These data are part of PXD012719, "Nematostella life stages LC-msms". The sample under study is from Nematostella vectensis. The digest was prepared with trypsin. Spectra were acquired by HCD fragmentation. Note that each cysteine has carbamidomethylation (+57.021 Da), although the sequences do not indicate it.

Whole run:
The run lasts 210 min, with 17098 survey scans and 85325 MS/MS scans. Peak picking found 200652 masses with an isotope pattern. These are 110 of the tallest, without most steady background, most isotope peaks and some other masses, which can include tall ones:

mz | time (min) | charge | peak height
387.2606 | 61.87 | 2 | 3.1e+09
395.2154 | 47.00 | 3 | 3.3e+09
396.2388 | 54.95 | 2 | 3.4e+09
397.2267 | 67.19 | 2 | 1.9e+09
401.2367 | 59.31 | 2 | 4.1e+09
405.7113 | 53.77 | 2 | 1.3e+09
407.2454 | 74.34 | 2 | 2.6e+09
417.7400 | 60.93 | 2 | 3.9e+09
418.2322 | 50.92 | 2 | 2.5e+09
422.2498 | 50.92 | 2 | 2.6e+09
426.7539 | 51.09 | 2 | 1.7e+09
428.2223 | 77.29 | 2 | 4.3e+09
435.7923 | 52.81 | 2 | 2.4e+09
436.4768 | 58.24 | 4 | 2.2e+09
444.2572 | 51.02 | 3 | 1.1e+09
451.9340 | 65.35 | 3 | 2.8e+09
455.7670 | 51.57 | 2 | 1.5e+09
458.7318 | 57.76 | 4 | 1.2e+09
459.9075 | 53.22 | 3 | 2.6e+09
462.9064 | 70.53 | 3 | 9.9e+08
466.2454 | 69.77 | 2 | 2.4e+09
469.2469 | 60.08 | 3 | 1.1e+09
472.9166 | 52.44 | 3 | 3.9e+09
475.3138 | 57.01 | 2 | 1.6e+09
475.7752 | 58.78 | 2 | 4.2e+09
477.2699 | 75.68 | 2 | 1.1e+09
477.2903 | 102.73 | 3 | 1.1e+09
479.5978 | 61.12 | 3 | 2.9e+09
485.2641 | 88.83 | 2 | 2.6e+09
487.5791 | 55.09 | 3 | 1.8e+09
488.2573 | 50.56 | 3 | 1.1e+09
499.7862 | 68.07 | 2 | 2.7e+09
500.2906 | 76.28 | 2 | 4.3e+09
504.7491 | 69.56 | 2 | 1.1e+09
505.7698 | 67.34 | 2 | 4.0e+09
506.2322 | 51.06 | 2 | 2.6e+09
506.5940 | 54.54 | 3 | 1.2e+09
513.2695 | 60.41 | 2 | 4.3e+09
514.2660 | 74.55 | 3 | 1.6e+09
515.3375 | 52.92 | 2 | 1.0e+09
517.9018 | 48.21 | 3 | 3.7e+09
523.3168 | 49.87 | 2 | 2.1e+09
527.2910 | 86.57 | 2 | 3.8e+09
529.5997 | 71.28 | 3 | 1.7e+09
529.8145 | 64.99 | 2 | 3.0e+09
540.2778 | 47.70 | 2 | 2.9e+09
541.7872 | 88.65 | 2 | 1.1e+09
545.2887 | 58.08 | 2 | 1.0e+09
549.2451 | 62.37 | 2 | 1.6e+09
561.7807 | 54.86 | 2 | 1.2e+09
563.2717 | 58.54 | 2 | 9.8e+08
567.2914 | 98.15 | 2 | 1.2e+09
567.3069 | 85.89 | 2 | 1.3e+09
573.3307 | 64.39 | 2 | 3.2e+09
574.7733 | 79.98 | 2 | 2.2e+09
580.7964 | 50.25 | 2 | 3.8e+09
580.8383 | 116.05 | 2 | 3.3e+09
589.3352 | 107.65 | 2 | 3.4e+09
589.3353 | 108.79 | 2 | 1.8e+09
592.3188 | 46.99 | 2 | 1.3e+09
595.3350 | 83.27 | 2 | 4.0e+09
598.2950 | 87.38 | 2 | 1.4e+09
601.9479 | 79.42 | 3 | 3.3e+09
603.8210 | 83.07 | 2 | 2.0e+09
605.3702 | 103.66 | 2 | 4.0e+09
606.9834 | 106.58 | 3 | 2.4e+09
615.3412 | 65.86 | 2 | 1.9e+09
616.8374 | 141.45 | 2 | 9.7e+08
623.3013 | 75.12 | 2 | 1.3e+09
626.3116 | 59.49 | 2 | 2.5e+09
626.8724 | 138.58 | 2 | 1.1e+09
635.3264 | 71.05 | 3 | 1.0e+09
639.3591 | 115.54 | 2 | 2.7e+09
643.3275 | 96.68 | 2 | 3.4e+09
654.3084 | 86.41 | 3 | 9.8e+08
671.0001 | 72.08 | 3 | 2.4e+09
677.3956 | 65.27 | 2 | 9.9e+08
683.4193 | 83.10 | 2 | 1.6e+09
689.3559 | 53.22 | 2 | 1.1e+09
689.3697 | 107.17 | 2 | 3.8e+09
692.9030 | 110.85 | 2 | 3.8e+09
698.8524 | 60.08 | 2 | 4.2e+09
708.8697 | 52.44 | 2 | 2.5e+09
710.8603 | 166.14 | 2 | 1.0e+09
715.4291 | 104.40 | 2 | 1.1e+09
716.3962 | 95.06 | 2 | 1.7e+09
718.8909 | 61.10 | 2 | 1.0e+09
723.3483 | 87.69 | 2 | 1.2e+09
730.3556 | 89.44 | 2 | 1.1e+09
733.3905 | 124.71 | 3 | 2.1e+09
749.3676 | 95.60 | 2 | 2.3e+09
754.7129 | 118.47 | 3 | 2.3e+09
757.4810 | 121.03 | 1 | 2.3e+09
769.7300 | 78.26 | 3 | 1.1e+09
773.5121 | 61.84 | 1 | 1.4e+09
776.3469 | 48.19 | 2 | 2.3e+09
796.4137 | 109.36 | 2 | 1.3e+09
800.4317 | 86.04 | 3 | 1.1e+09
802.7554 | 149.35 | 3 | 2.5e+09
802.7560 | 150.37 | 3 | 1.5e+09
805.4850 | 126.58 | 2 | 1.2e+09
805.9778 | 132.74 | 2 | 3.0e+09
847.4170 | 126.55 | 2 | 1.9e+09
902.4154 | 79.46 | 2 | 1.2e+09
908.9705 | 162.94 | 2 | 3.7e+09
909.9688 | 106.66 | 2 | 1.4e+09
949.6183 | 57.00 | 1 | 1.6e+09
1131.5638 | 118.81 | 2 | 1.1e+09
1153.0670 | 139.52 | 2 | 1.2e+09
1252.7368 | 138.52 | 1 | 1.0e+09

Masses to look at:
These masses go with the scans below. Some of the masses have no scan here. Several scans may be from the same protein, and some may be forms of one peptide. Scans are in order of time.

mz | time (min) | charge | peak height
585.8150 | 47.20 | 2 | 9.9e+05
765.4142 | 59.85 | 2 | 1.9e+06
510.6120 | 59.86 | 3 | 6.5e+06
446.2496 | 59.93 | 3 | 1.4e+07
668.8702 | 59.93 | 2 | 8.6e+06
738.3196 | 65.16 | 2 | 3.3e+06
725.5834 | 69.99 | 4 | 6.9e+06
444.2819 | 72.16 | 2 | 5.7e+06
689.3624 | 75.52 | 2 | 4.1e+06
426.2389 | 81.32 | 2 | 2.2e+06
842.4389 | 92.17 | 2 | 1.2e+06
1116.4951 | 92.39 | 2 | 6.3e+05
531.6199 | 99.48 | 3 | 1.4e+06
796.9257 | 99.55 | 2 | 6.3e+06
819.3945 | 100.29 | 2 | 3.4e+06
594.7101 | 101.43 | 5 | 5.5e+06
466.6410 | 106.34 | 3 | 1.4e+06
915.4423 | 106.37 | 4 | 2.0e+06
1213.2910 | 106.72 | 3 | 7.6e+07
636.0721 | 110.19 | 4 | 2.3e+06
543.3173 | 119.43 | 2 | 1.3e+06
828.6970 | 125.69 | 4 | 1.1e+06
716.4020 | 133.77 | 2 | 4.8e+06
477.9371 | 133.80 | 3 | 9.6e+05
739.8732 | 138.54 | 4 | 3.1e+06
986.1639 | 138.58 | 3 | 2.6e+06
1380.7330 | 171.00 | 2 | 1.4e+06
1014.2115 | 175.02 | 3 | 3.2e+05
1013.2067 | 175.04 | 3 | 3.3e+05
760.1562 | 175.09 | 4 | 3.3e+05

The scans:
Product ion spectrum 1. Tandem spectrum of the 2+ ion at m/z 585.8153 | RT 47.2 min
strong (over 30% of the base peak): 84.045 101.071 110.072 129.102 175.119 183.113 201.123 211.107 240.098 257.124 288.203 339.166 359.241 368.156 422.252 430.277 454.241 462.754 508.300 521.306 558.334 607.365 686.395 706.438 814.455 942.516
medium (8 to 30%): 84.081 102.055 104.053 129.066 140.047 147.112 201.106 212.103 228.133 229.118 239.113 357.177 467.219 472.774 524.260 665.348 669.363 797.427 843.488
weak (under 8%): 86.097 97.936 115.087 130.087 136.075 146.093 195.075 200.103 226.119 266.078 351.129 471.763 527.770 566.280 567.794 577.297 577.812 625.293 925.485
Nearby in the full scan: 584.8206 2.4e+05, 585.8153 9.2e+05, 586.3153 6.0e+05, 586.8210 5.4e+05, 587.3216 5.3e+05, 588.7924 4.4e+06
Labelled peaks:
imm Q	101.07
a2+	201.12
y7+	814.46
y1+	175.12
y6+	686.40
y5+	558.33
b3-H2O+	339.17
imm E-H2O	84.05
y4+	430.28
y3+	359.24
int(QQ)	257.12
b2-H2O+	211.11
y8+	942.52
y2+	288.20
y7-NH3+	797.43
int(VQ)	228.13
y6-NH3+	669.36
b2+	229.12
b3+	357.18
a1+	102.06
imm L/I	86.10
y8-NH3+	925.49
precursor-NH3++	577.30
y8++	471.76
int(QA)	200.10
Proposed peptide: EVQQQQAALR
Probability correct: 0.99
Lower-ranked matches: nothing close

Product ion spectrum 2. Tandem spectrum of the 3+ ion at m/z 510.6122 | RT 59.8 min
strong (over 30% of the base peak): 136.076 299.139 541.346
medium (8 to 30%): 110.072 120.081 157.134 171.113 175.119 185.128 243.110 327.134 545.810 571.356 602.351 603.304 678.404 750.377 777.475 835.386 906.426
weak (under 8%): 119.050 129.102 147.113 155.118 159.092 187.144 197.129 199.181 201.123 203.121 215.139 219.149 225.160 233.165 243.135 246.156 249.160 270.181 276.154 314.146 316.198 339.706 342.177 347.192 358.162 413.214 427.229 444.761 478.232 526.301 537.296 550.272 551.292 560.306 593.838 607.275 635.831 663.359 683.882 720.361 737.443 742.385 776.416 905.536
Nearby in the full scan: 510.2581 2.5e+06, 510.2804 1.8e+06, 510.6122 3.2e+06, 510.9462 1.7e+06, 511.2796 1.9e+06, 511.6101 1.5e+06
Labelled peaks:
imm Y	136.08
a2+	299.14
y5+	541.35
y6+	678.40
y11++	602.35
y10++	545.81
b2+	327.13
imm H	110.07
y7+	777.48
y1+	175.12
int(VA)	171.11
int(NQ)	243.11
int(VVA)	270.18
int(ANQ)	314.15
int(LANQ)	427.23
y6++	339.71
int(ANQV)	413.21
y11-NH3++	593.84
y10-NH3++	537.30
int(NQV)	342.18
y12++	683.88
y2+	246.16
y8-NH3++	444.76
int(PV)	197.13
y8+	905.54
Proposed peptide: YYLANQVHPVVAR
Probability correct: 0.99
Lower-ranked matches: nothing close
Likely also present: IADLEMAEK [z=2] - y1+ 147.11, b2+ 185.13, y2+ 276.15, y3+ 347.19, y4+ 478.23, y5+ 607.28, y6+ 720.36, y7+ 835.39, y8+ 906.43

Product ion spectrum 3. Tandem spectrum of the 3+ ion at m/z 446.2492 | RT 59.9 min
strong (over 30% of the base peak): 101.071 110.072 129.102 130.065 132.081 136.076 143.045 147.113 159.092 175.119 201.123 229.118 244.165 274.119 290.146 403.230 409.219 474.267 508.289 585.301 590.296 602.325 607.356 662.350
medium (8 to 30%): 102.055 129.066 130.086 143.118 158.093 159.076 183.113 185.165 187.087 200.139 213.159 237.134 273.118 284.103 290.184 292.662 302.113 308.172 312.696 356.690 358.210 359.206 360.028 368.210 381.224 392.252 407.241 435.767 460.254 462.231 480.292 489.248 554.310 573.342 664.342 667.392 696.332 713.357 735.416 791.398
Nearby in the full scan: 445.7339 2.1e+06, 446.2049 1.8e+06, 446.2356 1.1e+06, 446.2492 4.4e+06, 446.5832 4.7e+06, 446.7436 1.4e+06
Labelled peaks:
y1+	175.12
y4+	474.27
y3+	403.23
imm Q	101.07
a3+	244.17
b5+	508.29
b6+	607.36
y2+	290.15
y5+	602.33
imm H	110.07
b4+	409.22
y5-NH3+	585.30
int(GLH)	308.17
b7++	368.21
b7+	735.42
a5+	480.29
y1-NH3+	158.09
y6-NH3+	713.36
b7-H2O++	359.21
y2-NH3+	273.12
y6-H2O++	356.69
int(GLHV)	407.24
b2+	159.08
a4+	381.22
y5-H2O++	292.66
Proposed peptide: TGLHVVQQALDR
Probability correct: 0.99
Lower-ranked matches: nothing close

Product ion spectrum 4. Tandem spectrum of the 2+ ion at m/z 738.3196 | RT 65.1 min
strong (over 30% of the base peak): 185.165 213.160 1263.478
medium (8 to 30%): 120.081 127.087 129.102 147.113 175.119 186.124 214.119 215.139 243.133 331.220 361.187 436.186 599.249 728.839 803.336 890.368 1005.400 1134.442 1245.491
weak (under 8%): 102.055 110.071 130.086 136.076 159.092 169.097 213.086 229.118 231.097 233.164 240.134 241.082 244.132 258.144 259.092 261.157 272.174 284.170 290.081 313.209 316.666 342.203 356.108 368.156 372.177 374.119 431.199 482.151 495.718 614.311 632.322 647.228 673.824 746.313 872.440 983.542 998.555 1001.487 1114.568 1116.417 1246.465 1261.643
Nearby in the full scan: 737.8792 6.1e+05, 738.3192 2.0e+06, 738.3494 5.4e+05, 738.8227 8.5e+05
Labelled peaks:
a2+	185.17
y10+	1263.48
b2+	213.16
y7+	890.37
y3+	436.19
y4+	599.25
y9+	1134.44
y8+	1005.40
int(IE)	243.13
y6+	803.34
imm F	120.08
int(IE-CO)	215.14
y1+	147.11
y1-H2O+	129.10
int(EE-H2O)	241.08
int(EE)	259.09
b3+	342.20
y10-NH3+	1246.47
y5+	746.31
int(EED-H2O)	356.11
y1-NH3+	130.09
imm E	102.06
int(EE-CO)	231.10
int(IEE)	372.18
int(EED)	374.12
imm Y	136.08
int(CE)	290.08
y2-H2O+	258.14
Proposed peptide: VIEEDSGFYCEK
Probability correct: 0.99
Lower-ranked matches: nothing close

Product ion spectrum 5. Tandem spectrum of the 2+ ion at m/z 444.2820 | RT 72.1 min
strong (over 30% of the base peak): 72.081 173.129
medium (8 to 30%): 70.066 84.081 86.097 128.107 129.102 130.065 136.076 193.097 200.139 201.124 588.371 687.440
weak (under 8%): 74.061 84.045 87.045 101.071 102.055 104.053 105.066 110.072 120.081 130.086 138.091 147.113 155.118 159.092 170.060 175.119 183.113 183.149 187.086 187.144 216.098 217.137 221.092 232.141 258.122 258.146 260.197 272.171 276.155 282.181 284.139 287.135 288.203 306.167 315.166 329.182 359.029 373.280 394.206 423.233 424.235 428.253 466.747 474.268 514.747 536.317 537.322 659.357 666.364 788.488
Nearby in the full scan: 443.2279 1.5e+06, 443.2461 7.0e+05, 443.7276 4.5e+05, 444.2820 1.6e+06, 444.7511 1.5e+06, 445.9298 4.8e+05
Labelled peaks:
imm V	72.08
a2+	173.13
imm L/I	86.10
b2+	201.12
y6+	687.44
imm K-NH3	84.08
y5+	588.37
y1-H2O+	129.10
b2-H2O+	183.11
y7+	788.49
y1+	147.11
int(SQ)	216.10
imm Q	101.07
imm T	74.06
y2+	260.20
y1-NH3+	130.09
b3-H2O+	282.18
imm Q-NH3	84.05
y3+	373.28
int(SQL)	329.18
int(VSQ)	315.17
int(VSQL)	428.25
Proposed peptide: VTVSQLLK
Probability correct: 0.99
Lower-ranked matches: nothing close

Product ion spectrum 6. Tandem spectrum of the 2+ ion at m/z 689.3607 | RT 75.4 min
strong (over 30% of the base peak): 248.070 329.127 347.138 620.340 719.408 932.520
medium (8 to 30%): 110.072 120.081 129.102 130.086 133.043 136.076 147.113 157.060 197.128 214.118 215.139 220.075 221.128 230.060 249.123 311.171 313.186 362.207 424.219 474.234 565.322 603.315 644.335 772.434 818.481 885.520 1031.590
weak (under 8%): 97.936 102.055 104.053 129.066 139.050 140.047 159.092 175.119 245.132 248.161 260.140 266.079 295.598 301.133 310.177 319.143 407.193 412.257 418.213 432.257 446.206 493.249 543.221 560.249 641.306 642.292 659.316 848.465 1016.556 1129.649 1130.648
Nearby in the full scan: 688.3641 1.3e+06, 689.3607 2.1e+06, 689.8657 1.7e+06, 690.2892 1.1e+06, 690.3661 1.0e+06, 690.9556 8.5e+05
Labelled peaks:
y5+	620.34
b3-H2O+	329.13
b3+	347.14
y6+	719.41
y8+	932.52
b2+	248.07
y1-H2O+	129.10
y9+	1031.59
b2-H2O+	230.06
y3+	424.22
a1+	133.04
a2+	220.08
int(PVN)	311.17
int(VVN)	313.19
y1+	147.11
y7+	818.48
int(VN)	214.12
int(VP)	197.13
imm Y	136.08
int(PVNY)	474.23
y5-NH3+	603.32
y1-NH3+	130.09
a3+	319.14
b5-NH3+	543.22
b6-NH3+	642.29
y2+	310.18
a4+	418.21
b4+	446.21
b6+	659.32
int(VVNV)	412.26
y10+	1130.65
y3-NH3+	407.19
b6-H2O+	641.31
b5+	560.25
Proposed peptide: CSVVNVVPVNYK
Probability correct: 0.99
Lower-ranked matches: nothing close

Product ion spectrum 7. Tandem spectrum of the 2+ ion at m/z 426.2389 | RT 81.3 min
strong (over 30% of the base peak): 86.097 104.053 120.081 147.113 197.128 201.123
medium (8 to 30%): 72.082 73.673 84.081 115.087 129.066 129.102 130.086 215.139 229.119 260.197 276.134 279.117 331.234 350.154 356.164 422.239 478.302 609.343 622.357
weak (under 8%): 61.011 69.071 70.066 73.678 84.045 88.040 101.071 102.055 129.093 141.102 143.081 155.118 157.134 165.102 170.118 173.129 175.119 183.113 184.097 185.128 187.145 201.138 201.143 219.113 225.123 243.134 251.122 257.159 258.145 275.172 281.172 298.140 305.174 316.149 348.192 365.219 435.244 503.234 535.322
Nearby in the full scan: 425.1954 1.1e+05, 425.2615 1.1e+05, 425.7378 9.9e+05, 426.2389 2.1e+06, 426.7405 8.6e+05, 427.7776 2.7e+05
Labelled peaks:
imm M	104.05
imm L/I	86.10
y1+	147.11
imm F	120.08
y4+	478.30
a2+	215.14
y1-H2O+	129.10
y3+	331.23
y5+	609.34
y2+	260.20
int(MFA)	350.15
y1-NH3+	130.09
b3-H2O+	356.16
imm K-NH3	84.08
int(MF)	279.12
imm E-H2O	84.05
a1+	102.06
int(FA)	219.11
int(MF-CO)	251.12
b2+	243.13
b2-H2O+	225.12
int(AI-CO)	157.13
y5++	305.17
b4-H2O+	503.23
int(AI)	185.13
Proposed peptide: EIMFAIK
Probability correct: 0.95
Lower-ranked matches: nothing close

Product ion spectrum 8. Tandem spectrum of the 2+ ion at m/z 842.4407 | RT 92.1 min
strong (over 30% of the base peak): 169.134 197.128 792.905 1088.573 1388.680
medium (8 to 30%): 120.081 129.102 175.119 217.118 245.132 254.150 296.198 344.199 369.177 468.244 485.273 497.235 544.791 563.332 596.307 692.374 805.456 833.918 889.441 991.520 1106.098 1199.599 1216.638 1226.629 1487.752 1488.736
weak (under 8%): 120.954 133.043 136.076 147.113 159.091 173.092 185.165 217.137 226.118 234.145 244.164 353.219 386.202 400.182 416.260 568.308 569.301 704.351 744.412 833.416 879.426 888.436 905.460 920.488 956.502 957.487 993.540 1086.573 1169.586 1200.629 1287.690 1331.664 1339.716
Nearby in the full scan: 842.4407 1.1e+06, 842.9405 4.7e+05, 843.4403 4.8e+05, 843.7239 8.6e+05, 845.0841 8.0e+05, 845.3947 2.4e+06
Labelled peaks:
y9+	1088.57
b2+	197.13
y14++	792.91
y12+	1388.68
a2+	169.13
y6+	805.46
int(PVGD)	369.18
b6+	596.31
int(PVGDQ)	497.24
y13+	1487.75
y1+	175.12
y10+	1216.64
b5+	468.24
b3+	296.20
y4+	563.33
y10-NH3+	1199.60
y5+	692.37
int(PVG)	254.15
y9++	544.79
imm F	120.08
precursor-NH3++	833.92
y8+	991.52
y7+	920.49
a6+	568.31
b4+	353.22
y11+	1331.66
y3+	416.26
int(VGDQ)	400.18
b9+	879.43
int(QP)	226.12
Proposed peptide: VPVGDQPADIEFQIR
Probability correct: 0.99
Lower-ranked matches: nothing close
Likely also present: MLVIGGGVAGLSAMAHAK [z=2] - y1+ 147.11, b2+ 245.13, b3+ 344.20, y10+ 956.50, y14+ 1226.63, y15+ 1339.72

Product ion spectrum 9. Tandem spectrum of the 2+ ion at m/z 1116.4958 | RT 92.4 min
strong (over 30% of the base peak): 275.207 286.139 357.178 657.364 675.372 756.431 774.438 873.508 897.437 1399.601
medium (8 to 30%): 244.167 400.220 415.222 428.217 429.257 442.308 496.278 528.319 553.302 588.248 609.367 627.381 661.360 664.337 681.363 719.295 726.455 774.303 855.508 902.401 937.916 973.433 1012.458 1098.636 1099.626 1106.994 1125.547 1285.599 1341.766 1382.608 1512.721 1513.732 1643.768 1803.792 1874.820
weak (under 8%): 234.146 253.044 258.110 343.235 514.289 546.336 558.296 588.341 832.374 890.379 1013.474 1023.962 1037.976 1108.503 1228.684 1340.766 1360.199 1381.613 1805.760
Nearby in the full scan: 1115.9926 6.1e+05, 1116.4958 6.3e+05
Labelled peaks:
y11+	1399.60
b3+	286.14
y7+	897.44
b4+	357.18
y2+	275.21
y8+	1012.46
y12+ iso1	1513.73
y13+	1643.77
y5+	681.36
y10+	1285.60
y12+	1512.72
y14+	1803.79
b7+	719.30
b5+	428.22
b6+	588.25
y4+	553.30
y9+	1125.55
y15++	937.92
y14++	902.40
y11-NH3+	1382.61
precursor-H2O++	1106.99
y16++	973.43
y5-NH3+	664.34
a5+	400.22
y15+	1874.82
y9-NH3+	1108.50
b8+	832.37
y11-H2O+	1381.61
Proposed peptide: ADVAACMLNCLDTDQYDKK with an M+1 precursor
Probability correct: 0.99
Lower-ranked matches: nothing close

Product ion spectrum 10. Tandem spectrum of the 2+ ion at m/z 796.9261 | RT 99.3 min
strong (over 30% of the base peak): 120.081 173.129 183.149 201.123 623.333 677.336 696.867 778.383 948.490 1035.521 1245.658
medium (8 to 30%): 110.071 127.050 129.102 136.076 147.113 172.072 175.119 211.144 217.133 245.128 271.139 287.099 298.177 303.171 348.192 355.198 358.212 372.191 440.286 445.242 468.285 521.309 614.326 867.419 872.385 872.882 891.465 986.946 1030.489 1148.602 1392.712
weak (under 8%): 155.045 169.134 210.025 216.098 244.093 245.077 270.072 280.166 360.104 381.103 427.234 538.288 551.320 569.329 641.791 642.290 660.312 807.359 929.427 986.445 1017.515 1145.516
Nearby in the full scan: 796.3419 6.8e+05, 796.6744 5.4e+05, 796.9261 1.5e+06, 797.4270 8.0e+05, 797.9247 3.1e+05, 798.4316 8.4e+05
Labelled peaks:
y9+	1035.52
b2+	201.12
y11+	1245.66
y5+	677.34
int(PI-CO)	183.15
a2+	173.13
y11++	623.33
y12++	696.87
imm F	120.08
y6+	778.38
y8+	948.49
int(PI)	211.14
y10+	1148.60
int(FP)	245.13
int(PIS)	298.18
b4+	445.24
y11-H2O++	614.33
imm Y	136.08
b3+	348.19
y7+	891.47
int(PISGL)	468.29
int(FP-CO)	217.13
y1+	175.12
int(FPI)	358.21
int(PISG)	355.20
int(PISGLT)	569.33
y9-H2O+	1017.52
int(PIS-H2O)	280.17
y5-NH3+	660.31
b4-H2O+	427.23
Proposed peptide: TVFPISGLTPYQNR
Probability correct: 0.99
Lower-ranked matches: nothing close

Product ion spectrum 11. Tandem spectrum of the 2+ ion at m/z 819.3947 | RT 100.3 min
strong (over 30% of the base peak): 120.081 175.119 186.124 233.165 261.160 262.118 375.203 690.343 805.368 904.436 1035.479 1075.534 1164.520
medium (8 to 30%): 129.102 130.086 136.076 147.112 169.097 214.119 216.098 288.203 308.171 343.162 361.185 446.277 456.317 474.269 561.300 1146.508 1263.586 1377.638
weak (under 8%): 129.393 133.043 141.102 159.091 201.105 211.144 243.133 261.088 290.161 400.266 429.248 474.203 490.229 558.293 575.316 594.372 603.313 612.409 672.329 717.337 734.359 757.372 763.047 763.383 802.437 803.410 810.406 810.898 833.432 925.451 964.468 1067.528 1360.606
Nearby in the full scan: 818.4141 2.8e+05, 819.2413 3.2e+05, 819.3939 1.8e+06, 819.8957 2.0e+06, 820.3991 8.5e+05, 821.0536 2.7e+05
Labelled peaks:
b10+	1164.52
y9+	1035.48
b3+	375.20
a2+	233.17
imm F	120.08
y7+	805.37
y8+	904.44
b2+	261.16
int(NV-CO)	186.12
y6+	690.34
int(FN)	262.12
y1+	175.12
y2+	288.20
y5+	561.30
y12+	1377.64
b4+	474.27
y11+	1263.59
int(NV)	214.12
int(NVE)	343.16
a4+	446.28
b10-H2O+	1146.51
int(FNV)	361.19
int(FNVE)	490.23
int(NVEM)	474.20
int(EI)	243.13
b5+	603.31
y6-H2O+	672.33
b7+	833.43
a5+	575.32
y12-NH3+	1360.61
b6+	734.36
Proposed peptide: LFNVEMVDESGEIR
Probability correct: 0.99
Lower-ranked matches: nothing close

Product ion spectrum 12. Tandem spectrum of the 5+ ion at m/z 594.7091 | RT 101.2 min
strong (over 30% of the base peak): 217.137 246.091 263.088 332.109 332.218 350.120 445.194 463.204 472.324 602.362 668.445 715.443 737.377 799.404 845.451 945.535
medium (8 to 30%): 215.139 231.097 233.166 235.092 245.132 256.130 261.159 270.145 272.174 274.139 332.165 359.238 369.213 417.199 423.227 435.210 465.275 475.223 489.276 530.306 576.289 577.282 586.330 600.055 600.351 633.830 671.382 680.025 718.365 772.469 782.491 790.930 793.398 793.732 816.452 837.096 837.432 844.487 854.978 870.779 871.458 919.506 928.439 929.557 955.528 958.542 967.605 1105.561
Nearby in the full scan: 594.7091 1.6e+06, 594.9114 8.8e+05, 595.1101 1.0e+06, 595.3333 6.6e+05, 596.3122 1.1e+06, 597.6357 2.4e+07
Labelled peaks:
y21+++	799.40
y4+	472.32
y20+++	737.38
y6+	668.45
y22+++ iso1	837.43
y9+	967.61
y7+	782.49
y20++	1105.56
int(TAT-H2O)	256.13
y22+++	837.10
int(TAT)	274.14
y3+	359.24
y18+++	680.03
y15++	854.98
y16++	919.51
y14++	790.93
y19+++	718.37
b3-H2O+	270.15
Proposed peptide: SVTATLWGDEAEKFEEHAGKNPVLAIR with an M+1 precursor
Probability correct: 0.99
Lower-ranked matches: nothing close

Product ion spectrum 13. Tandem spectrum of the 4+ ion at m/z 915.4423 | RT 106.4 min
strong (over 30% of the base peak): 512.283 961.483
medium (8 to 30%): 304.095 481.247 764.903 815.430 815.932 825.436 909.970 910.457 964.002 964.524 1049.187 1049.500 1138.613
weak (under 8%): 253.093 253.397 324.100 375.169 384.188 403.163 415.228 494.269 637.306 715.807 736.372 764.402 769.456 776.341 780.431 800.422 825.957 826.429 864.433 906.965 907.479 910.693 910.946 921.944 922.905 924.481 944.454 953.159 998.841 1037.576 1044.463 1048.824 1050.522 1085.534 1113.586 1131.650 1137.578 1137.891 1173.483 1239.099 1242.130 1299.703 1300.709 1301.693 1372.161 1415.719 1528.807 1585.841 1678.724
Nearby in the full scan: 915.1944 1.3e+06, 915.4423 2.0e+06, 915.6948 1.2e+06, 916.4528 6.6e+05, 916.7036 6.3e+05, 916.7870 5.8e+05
Labelled peaks:
y5+	512.28
b3+	304.10
y18++	964.00
y16++	825.44
b4+	403.16
b10+	1173.48
b28+++	1048.82
y4+	415.23
b12++	715.81
y21++	1113.59
a4+	375.17
y23++	1242.13
Proposed peptide: DMGVMEHMIEKEEGINYTIVRPAGLTNDPPNGK with an M+3 precursor
Probability correct: 0.75
Lower-ranked matches: DMGVMEHMIEKEEGIN(+0.98)YTIVRPAGLTNDPPNGK with an M+2 precursor - 0.10

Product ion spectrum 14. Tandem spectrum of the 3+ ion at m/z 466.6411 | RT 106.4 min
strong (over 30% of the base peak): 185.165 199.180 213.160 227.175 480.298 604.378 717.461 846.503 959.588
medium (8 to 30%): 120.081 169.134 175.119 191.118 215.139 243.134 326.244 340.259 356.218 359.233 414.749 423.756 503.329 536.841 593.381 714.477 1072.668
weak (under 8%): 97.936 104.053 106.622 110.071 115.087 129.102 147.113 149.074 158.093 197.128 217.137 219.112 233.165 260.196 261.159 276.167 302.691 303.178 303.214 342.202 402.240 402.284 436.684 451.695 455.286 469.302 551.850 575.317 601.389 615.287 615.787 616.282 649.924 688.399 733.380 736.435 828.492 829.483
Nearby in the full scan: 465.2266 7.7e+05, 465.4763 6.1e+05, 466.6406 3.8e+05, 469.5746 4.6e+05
Labelled peaks:
a2+	185.17
int(LI-CO)	199.18
int(LI)	227.18
b2+	213.16
y7+	846.50
y8+	959.59
y5+	604.38
y6+	717.46
y8++	480.30
y9++	536.84
y1+	175.12
int(LE)	243.13
int(LT)	215.14
y4+	503.33
y10++	593.38
y7-H2O++	414.75
int(LLE)	356.22
int(LIL)	340.26
y9+	1072.67
y7++	423.76
y6++	359.23
b3+	326.24
int(ILLE)	469.30
int(LT-H2O)	197.13
y7-H2O+	828.49
y3+	402.28
y2+	303.21
y7-NH3+	829.48
y11++	649.92
y1-NH3+	158.09
y5++	302.69
Proposed peptide: VLILLELTTVKR
Probability correct: 0.99
Lower-ranked matches: nothing close

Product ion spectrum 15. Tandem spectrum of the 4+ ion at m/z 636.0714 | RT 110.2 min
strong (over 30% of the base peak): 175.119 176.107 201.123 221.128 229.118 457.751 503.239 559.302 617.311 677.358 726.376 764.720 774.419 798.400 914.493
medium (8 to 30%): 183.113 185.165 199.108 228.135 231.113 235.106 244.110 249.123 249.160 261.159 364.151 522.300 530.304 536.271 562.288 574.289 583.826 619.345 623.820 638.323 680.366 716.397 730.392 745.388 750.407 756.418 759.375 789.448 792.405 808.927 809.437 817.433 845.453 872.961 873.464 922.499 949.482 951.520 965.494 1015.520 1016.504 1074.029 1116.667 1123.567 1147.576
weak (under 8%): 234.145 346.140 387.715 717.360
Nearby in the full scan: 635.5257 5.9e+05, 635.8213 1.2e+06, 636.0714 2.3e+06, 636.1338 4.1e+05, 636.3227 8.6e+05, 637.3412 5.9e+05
Labelled peaks:
y21+++	764.72
a2+	221.13
y20+++	726.38
y22+++	798.40
y19+++	677.36
b2+	249.12
y12++	623.82
y19++	1015.52
y15++	808.93
y16++ iso1	873.46
y11+	1147.58
y11++	574.29
y17++	922.50
b2-H2O+	231.11
y16++	872.96
y13++	680.37
y2+	261.16
b3+	364.15
b3-H2O+	346.14
Proposed peptide: FTDFGEVQKEIVAETDRVTGGNK with an M+1 precursor
Probability correct: 0.99
Lower-ranked matches: nothing close

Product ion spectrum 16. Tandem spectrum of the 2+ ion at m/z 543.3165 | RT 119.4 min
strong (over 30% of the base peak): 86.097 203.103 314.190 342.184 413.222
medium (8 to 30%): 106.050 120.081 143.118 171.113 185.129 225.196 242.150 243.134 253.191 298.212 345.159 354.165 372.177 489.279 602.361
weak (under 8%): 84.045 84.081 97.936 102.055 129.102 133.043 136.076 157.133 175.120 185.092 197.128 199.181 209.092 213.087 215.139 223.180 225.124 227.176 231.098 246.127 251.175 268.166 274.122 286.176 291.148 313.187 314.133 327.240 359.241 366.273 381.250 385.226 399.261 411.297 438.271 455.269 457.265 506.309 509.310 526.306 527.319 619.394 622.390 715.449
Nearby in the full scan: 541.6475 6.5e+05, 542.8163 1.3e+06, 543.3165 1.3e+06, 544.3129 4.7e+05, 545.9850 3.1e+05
Labelled peaks:
y2+	203.10
imm L/I	86.10
a2+	143.12
b3+	242.15
b2+	171.11
y1+	106.05
int(IAI)	298.21
imm E	102.06
int(IAT-H2O)	268.17
b6-H2O+	509.31
b7-H2O+	622.39
b6+	527.32
imm E-H2O	84.05
int(IATL)	399.26
y3-H2O+	314.13
y2-H2O+	185.09
int(IAT)	286.18
int(TLIE)	457.27
Proposed peptide: GIAIATLIEPS with an M+1 precursor
Probability correct: 0.98
Lower-ranked matches: nothing close

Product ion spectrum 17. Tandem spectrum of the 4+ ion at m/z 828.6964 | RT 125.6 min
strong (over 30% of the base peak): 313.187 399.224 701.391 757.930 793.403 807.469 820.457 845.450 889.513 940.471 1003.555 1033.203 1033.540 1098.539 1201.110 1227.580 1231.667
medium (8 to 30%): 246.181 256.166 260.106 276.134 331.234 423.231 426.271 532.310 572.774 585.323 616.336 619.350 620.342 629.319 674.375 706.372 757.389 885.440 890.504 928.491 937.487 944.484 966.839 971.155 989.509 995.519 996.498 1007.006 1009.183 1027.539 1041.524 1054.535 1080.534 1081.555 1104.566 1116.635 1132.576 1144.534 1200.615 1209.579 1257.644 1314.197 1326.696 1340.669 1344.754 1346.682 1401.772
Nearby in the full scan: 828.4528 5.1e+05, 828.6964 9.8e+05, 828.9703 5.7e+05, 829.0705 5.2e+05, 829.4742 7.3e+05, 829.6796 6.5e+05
Labelled peaks:
y29+++ iso1	1033.54
y29+++	1033.20
y22++ iso1	1201.11
y28+++	995.52
y22++	1200.62
y2+	246.18
y6+	674.38
y17-NH3++	928.49
y20++	1081.56
b6+	585.32
y9+	989.51
y12+	1346.68
Proposed peptide: LVLSDGVLIHTSAMLATQLNDKVTDGEIEVK with an M+2 precursor
Probability correct: 0.75
Lower-ranked matches: LVLSDGVLIHTSAMLATQ(+0.98)LNDKVTDGEIEVK with an M+1 precursor - 0.10

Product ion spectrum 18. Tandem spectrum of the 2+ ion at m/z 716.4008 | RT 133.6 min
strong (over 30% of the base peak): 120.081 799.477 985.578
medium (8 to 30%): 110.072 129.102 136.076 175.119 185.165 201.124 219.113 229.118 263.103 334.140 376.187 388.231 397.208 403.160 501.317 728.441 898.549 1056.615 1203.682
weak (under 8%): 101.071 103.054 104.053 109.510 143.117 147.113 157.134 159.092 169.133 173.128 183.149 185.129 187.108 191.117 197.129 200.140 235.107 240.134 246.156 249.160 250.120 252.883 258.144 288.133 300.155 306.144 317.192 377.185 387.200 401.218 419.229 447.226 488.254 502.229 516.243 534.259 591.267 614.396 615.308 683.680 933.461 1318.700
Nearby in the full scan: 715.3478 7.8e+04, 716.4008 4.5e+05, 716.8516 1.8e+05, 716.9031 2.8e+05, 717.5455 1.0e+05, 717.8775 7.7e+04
Labelled peaks:
imm F	120.08
y8+	799.48
y10+	985.58
b2+	229.12
y7+	728.44
b3+	376.19
y9+	898.55
y5+	501.32
y11+	1056.62
y1+	175.12
y4+	388.23
a2+	201.12
int(FA)	219.11
int(DF)	263.10
int(DFA)	334.14
y12+	1203.68
y6+	614.40
y3+	317.19
int(SV)	187.11
int(DF-CO)	235.11
int(FAS-H2O)	288.13
int(FA-CO)	191.12
b5-H2O+	516.24
int(FAS)	306.14
int(ASV-H2O)	240.13
b4+	447.23
int(IA-CO)	157.13
int(ASV)	258.14
y2+	246.16
b5+	534.26
a4+	419.23
y13+	1318.70
int(IA)	185.13
b6-H2O+	615.31
Proposed peptide: IDFASVANIIAAAR
Probability correct: 0.99
Lower-ranked matches: nothing close

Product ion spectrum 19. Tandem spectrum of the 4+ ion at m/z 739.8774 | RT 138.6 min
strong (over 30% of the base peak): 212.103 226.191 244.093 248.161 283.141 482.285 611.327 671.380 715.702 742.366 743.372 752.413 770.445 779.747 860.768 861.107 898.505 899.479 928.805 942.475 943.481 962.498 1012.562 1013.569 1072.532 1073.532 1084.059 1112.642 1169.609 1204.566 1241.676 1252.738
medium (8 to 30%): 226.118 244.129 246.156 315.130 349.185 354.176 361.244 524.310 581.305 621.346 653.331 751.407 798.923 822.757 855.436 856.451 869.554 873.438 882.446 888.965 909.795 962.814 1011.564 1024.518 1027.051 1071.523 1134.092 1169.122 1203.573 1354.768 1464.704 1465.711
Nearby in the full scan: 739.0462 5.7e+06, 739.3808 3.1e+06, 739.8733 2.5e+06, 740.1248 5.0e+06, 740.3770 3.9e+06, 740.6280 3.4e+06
Labelled peaks:
y21+++ iso1	861.11
y23+++	928.81
y8+	1013.57
y2+	248.16
y10+	1241.68
y21+++	860.77
y5+	671.38
y15++	962.50
b3-H2O+	212.10
y9+	1112.64
y17++	1084.06
y6+	770.45
y19+++	779.75
y14++	888.97
int(NEA)	315.13
y3+	361.24
y13-NH3++	798.92
y4+	524.31
y20+++	822.76
y11+	1354.77
y19++	1169.12
y10++	621.35
y22+++	909.80
Proposed peptide: ATGFNEAVDKFYQMLEVDKVFYITK
Probability correct: 0.99
Lower-ranked matches: nothing close

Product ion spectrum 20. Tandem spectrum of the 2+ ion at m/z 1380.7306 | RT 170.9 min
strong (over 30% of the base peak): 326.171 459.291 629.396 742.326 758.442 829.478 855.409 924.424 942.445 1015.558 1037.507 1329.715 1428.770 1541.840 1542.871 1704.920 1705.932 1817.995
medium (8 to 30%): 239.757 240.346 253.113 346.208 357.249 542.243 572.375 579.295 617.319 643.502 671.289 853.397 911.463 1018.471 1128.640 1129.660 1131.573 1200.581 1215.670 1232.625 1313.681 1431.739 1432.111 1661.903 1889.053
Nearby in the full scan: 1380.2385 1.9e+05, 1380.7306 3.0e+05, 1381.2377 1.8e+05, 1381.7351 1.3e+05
Labelled peaks: no assignments
Proposed peptide: no peptide assigned

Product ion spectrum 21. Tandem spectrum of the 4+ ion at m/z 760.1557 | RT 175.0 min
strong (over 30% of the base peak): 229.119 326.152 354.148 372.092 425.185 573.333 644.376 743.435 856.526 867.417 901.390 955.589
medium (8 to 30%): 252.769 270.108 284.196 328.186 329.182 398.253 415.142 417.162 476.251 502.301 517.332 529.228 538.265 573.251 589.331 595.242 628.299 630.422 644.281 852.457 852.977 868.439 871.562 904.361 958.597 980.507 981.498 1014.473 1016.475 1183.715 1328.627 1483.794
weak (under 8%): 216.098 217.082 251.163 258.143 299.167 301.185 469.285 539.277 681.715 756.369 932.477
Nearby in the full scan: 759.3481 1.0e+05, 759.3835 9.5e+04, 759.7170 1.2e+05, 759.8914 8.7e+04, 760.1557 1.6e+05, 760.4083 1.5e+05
Labelled peaks:
y8+	856.53
y7+	743.44
y6+	644.38
b9+	901.39
y5+	573.33
int(ID)	229.12
y9+	955.59
b3-H2O+	270.11
y11+	1183.72
b6+	573.25
b10+	1014.47
y4+	502.30
y14+	1483.79
b14+	1328.63
int(SAGL)	329.18
int(GLI)	284.20
b7+	644.28
int(DLV)	328.19
b4+	417.16
y2-NH3+	258.14
b2+	217.08
int(SAG)	216.10
Proposed peptide: DTAEGVAQELVSAGLIDGQDLVIVAANLQK
Probability correct: 0.99
Lower-ranked matches: nothing close

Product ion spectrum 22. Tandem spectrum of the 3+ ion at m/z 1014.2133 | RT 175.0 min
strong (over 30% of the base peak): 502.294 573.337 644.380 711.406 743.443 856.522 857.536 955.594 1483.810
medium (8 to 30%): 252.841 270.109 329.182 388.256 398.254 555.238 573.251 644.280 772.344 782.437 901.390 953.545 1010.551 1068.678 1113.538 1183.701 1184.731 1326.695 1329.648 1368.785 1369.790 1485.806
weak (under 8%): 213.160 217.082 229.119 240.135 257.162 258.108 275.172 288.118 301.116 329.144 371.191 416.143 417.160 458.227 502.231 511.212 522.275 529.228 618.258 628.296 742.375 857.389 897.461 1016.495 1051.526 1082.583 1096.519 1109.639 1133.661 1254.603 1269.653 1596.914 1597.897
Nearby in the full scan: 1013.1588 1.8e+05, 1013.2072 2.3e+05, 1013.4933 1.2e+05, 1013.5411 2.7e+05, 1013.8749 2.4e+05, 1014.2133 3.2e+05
Labelled peaks:
y8+	856.52
y7+	743.44
y6+	644.38
y9+	955.59
y5+	573.34
y4+	502.29
y14+	1483.81
b6+	573.25
b11+	1113.54
y11+	1183.70
y13+ iso1	1369.79
int(SAGL)	329.18
y13+	1368.79
y10+	1068.68
b3-H2O+	270.11
b9+	901.39
b6-H2O+	555.24
b8+	772.34
y3+	388.26
b7+	644.28
y15+	1596.91
b2+	217.08
b4+	417.16
int(DGQ)	301.12
int(QE)	258.11
int(DGQD)	416.14
b3+	288.12
y2+	275.17
b11-NH3+	1096.52
int(ID)	229.12
y2-H2O+	257.16
int(AQE)	329.14
int(QEL)	371.19
int(LV)	213.16
Proposed peptide: DTAEGVAQELVSAGLIDGQDLVIVAANLQK with an M+3 precursor
Probability correct: 0.99
Lower-ranked matches: nothing close

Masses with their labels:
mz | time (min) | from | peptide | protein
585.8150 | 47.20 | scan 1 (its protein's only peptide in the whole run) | EVQQQQAALR | RRM domain-containing protein (A7SCX6) (rests on one peptide)
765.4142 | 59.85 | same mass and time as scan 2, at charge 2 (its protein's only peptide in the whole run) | YYLANQVHPVVAR | DNA-directed DNA polymerase (A7T875) (rests on one peptide)
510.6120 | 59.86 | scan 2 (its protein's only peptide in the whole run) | YYLANQVHPVVAR | DNA-directed DNA polymerase (A7T875) (rests on one peptide)
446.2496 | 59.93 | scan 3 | TGLHVVQQALDR | NAD(P)-binding domain-containing protein (A7SUR8)
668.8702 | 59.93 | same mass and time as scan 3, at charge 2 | TGLHVVQQALDR | NAD(P)-binding domain-containing protein (A7SUR8)
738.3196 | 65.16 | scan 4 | VIEEDSGFYCEK | Replication protein A subunit (A7SJL0)
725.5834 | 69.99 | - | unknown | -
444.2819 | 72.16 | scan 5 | VTVSQLLK | v1g170558
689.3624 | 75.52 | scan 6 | CSVVNVVPVNYK | Replication protein A subunit (A7SJL0)
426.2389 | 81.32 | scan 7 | EIMFAIK | dynamin GTPase (A7SVT4)
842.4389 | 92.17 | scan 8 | VPVGDQPADIEFQIR | dynamin GTPase (A7SVT4)
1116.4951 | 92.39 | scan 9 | ADVAACMLNCLDTDQYDKK with an M+1 precursor | NAD(P)-binding domain-containing protein (A7SUR8)
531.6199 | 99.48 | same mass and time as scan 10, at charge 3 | TVFPISGLTPYQNR | Replication protein A subunit (A7SJL0)
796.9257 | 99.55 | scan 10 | TVFPISGLTPYQNR | Replication protein A subunit (A7SJL0)
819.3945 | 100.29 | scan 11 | LFNVEMVDESGEIR | Replication protein A subunit (A7SJL0)
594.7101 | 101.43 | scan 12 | SVTATLWGDEAEKFEEHAGKNPVLAIR with an M+1 precursor | Replication protein A subunit (A7SJL0)
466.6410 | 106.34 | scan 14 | VLILLELTTVKR | Replication protein A subunit (A7SJL0)
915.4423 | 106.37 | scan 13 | DMGVMEHMIEKEEGINYTIVRPAGLTNDPPNGK with an M+3 precursor (uncertain) | NAD(P)-binding domain-containing protein (A7SUR8)
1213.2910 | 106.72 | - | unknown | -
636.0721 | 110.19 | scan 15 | FTDFGEVQKEIVAETDRVTGGNK with an M+1 precursor | dynamin GTPase (A7SVT4)
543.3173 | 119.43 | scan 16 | GIAIATLIEPS with an M+1 precursor | NAD(P)-binding domain-containing protein (A7SUR8)
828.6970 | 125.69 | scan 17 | LVLSDGVLIHTSAMLATQLNDKVTDGEIEVK with an M+2 precursor (uncertain) | Replication protein A subunit (A7SJL0)
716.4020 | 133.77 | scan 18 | IDFASVANIIAAAR | v1g170558
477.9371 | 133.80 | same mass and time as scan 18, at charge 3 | IDFASVANIIAAAR | v1g170558
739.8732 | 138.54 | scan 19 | ATGFNEAVDKFYQMLEVDKVFYITK | Replication protein A subunit (A7SJL0)
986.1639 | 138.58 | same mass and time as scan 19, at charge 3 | ATGFNEAVDKFYQMLEVDKVFYITK | Replication protein A subunit (A7SJL0)
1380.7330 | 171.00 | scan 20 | unknown | -
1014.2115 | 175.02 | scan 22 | DTAEGVAQELVSAGLIDGQDLVIVAANLQK with an M+3 precursor | non-specific serine/threonine protein kinase (A7ST31)
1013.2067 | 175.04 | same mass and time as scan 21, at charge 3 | DTAEGVAQELVSAGLIDGQDLVIVAANLQK | non-specific serine/threonine protein kinase (A7ST31)
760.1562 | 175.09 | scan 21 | DTAEGVAQELVSAGLIDGQDLVIVAANLQK | non-specific serine/threonine protein kinase (A7ST31)

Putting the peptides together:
- Scans 3, 9, 13 and 16: 4 peptides of NAD(P)-binding domain-containing protein (NEMVEDRAFT_v1g217783, A7SUR8). These scans cover residues 19-30, 144-176 and 197-226 of its 226 residues.
- Scans 4, 6, 10, 11, 12, 14, 17 and 19: 8 peptides of Replication protein A subunit (NEMVEDRAFT_v1g171280, A7SJL0). These scans cover residues 51-81, 100-111, 192-205, 230-268, 364-390, 500-511 and 599-610 of its 626 residues.
- Scans 5 and 18: 2 peptides of Eukaryotic translation initiation factor 3 subunit K (v1g170558, A7SGZ5). These scans cover residues 7-14 and 203-216 of its 216 residues.
- Scans 7, 8 and 15: 3 peptides of dynamin GTPase (NEMVEDRAFT_v1g174867, A7SVT4). These scans cover residues 91-113, 143-157 and 387-393 of its 498 residues.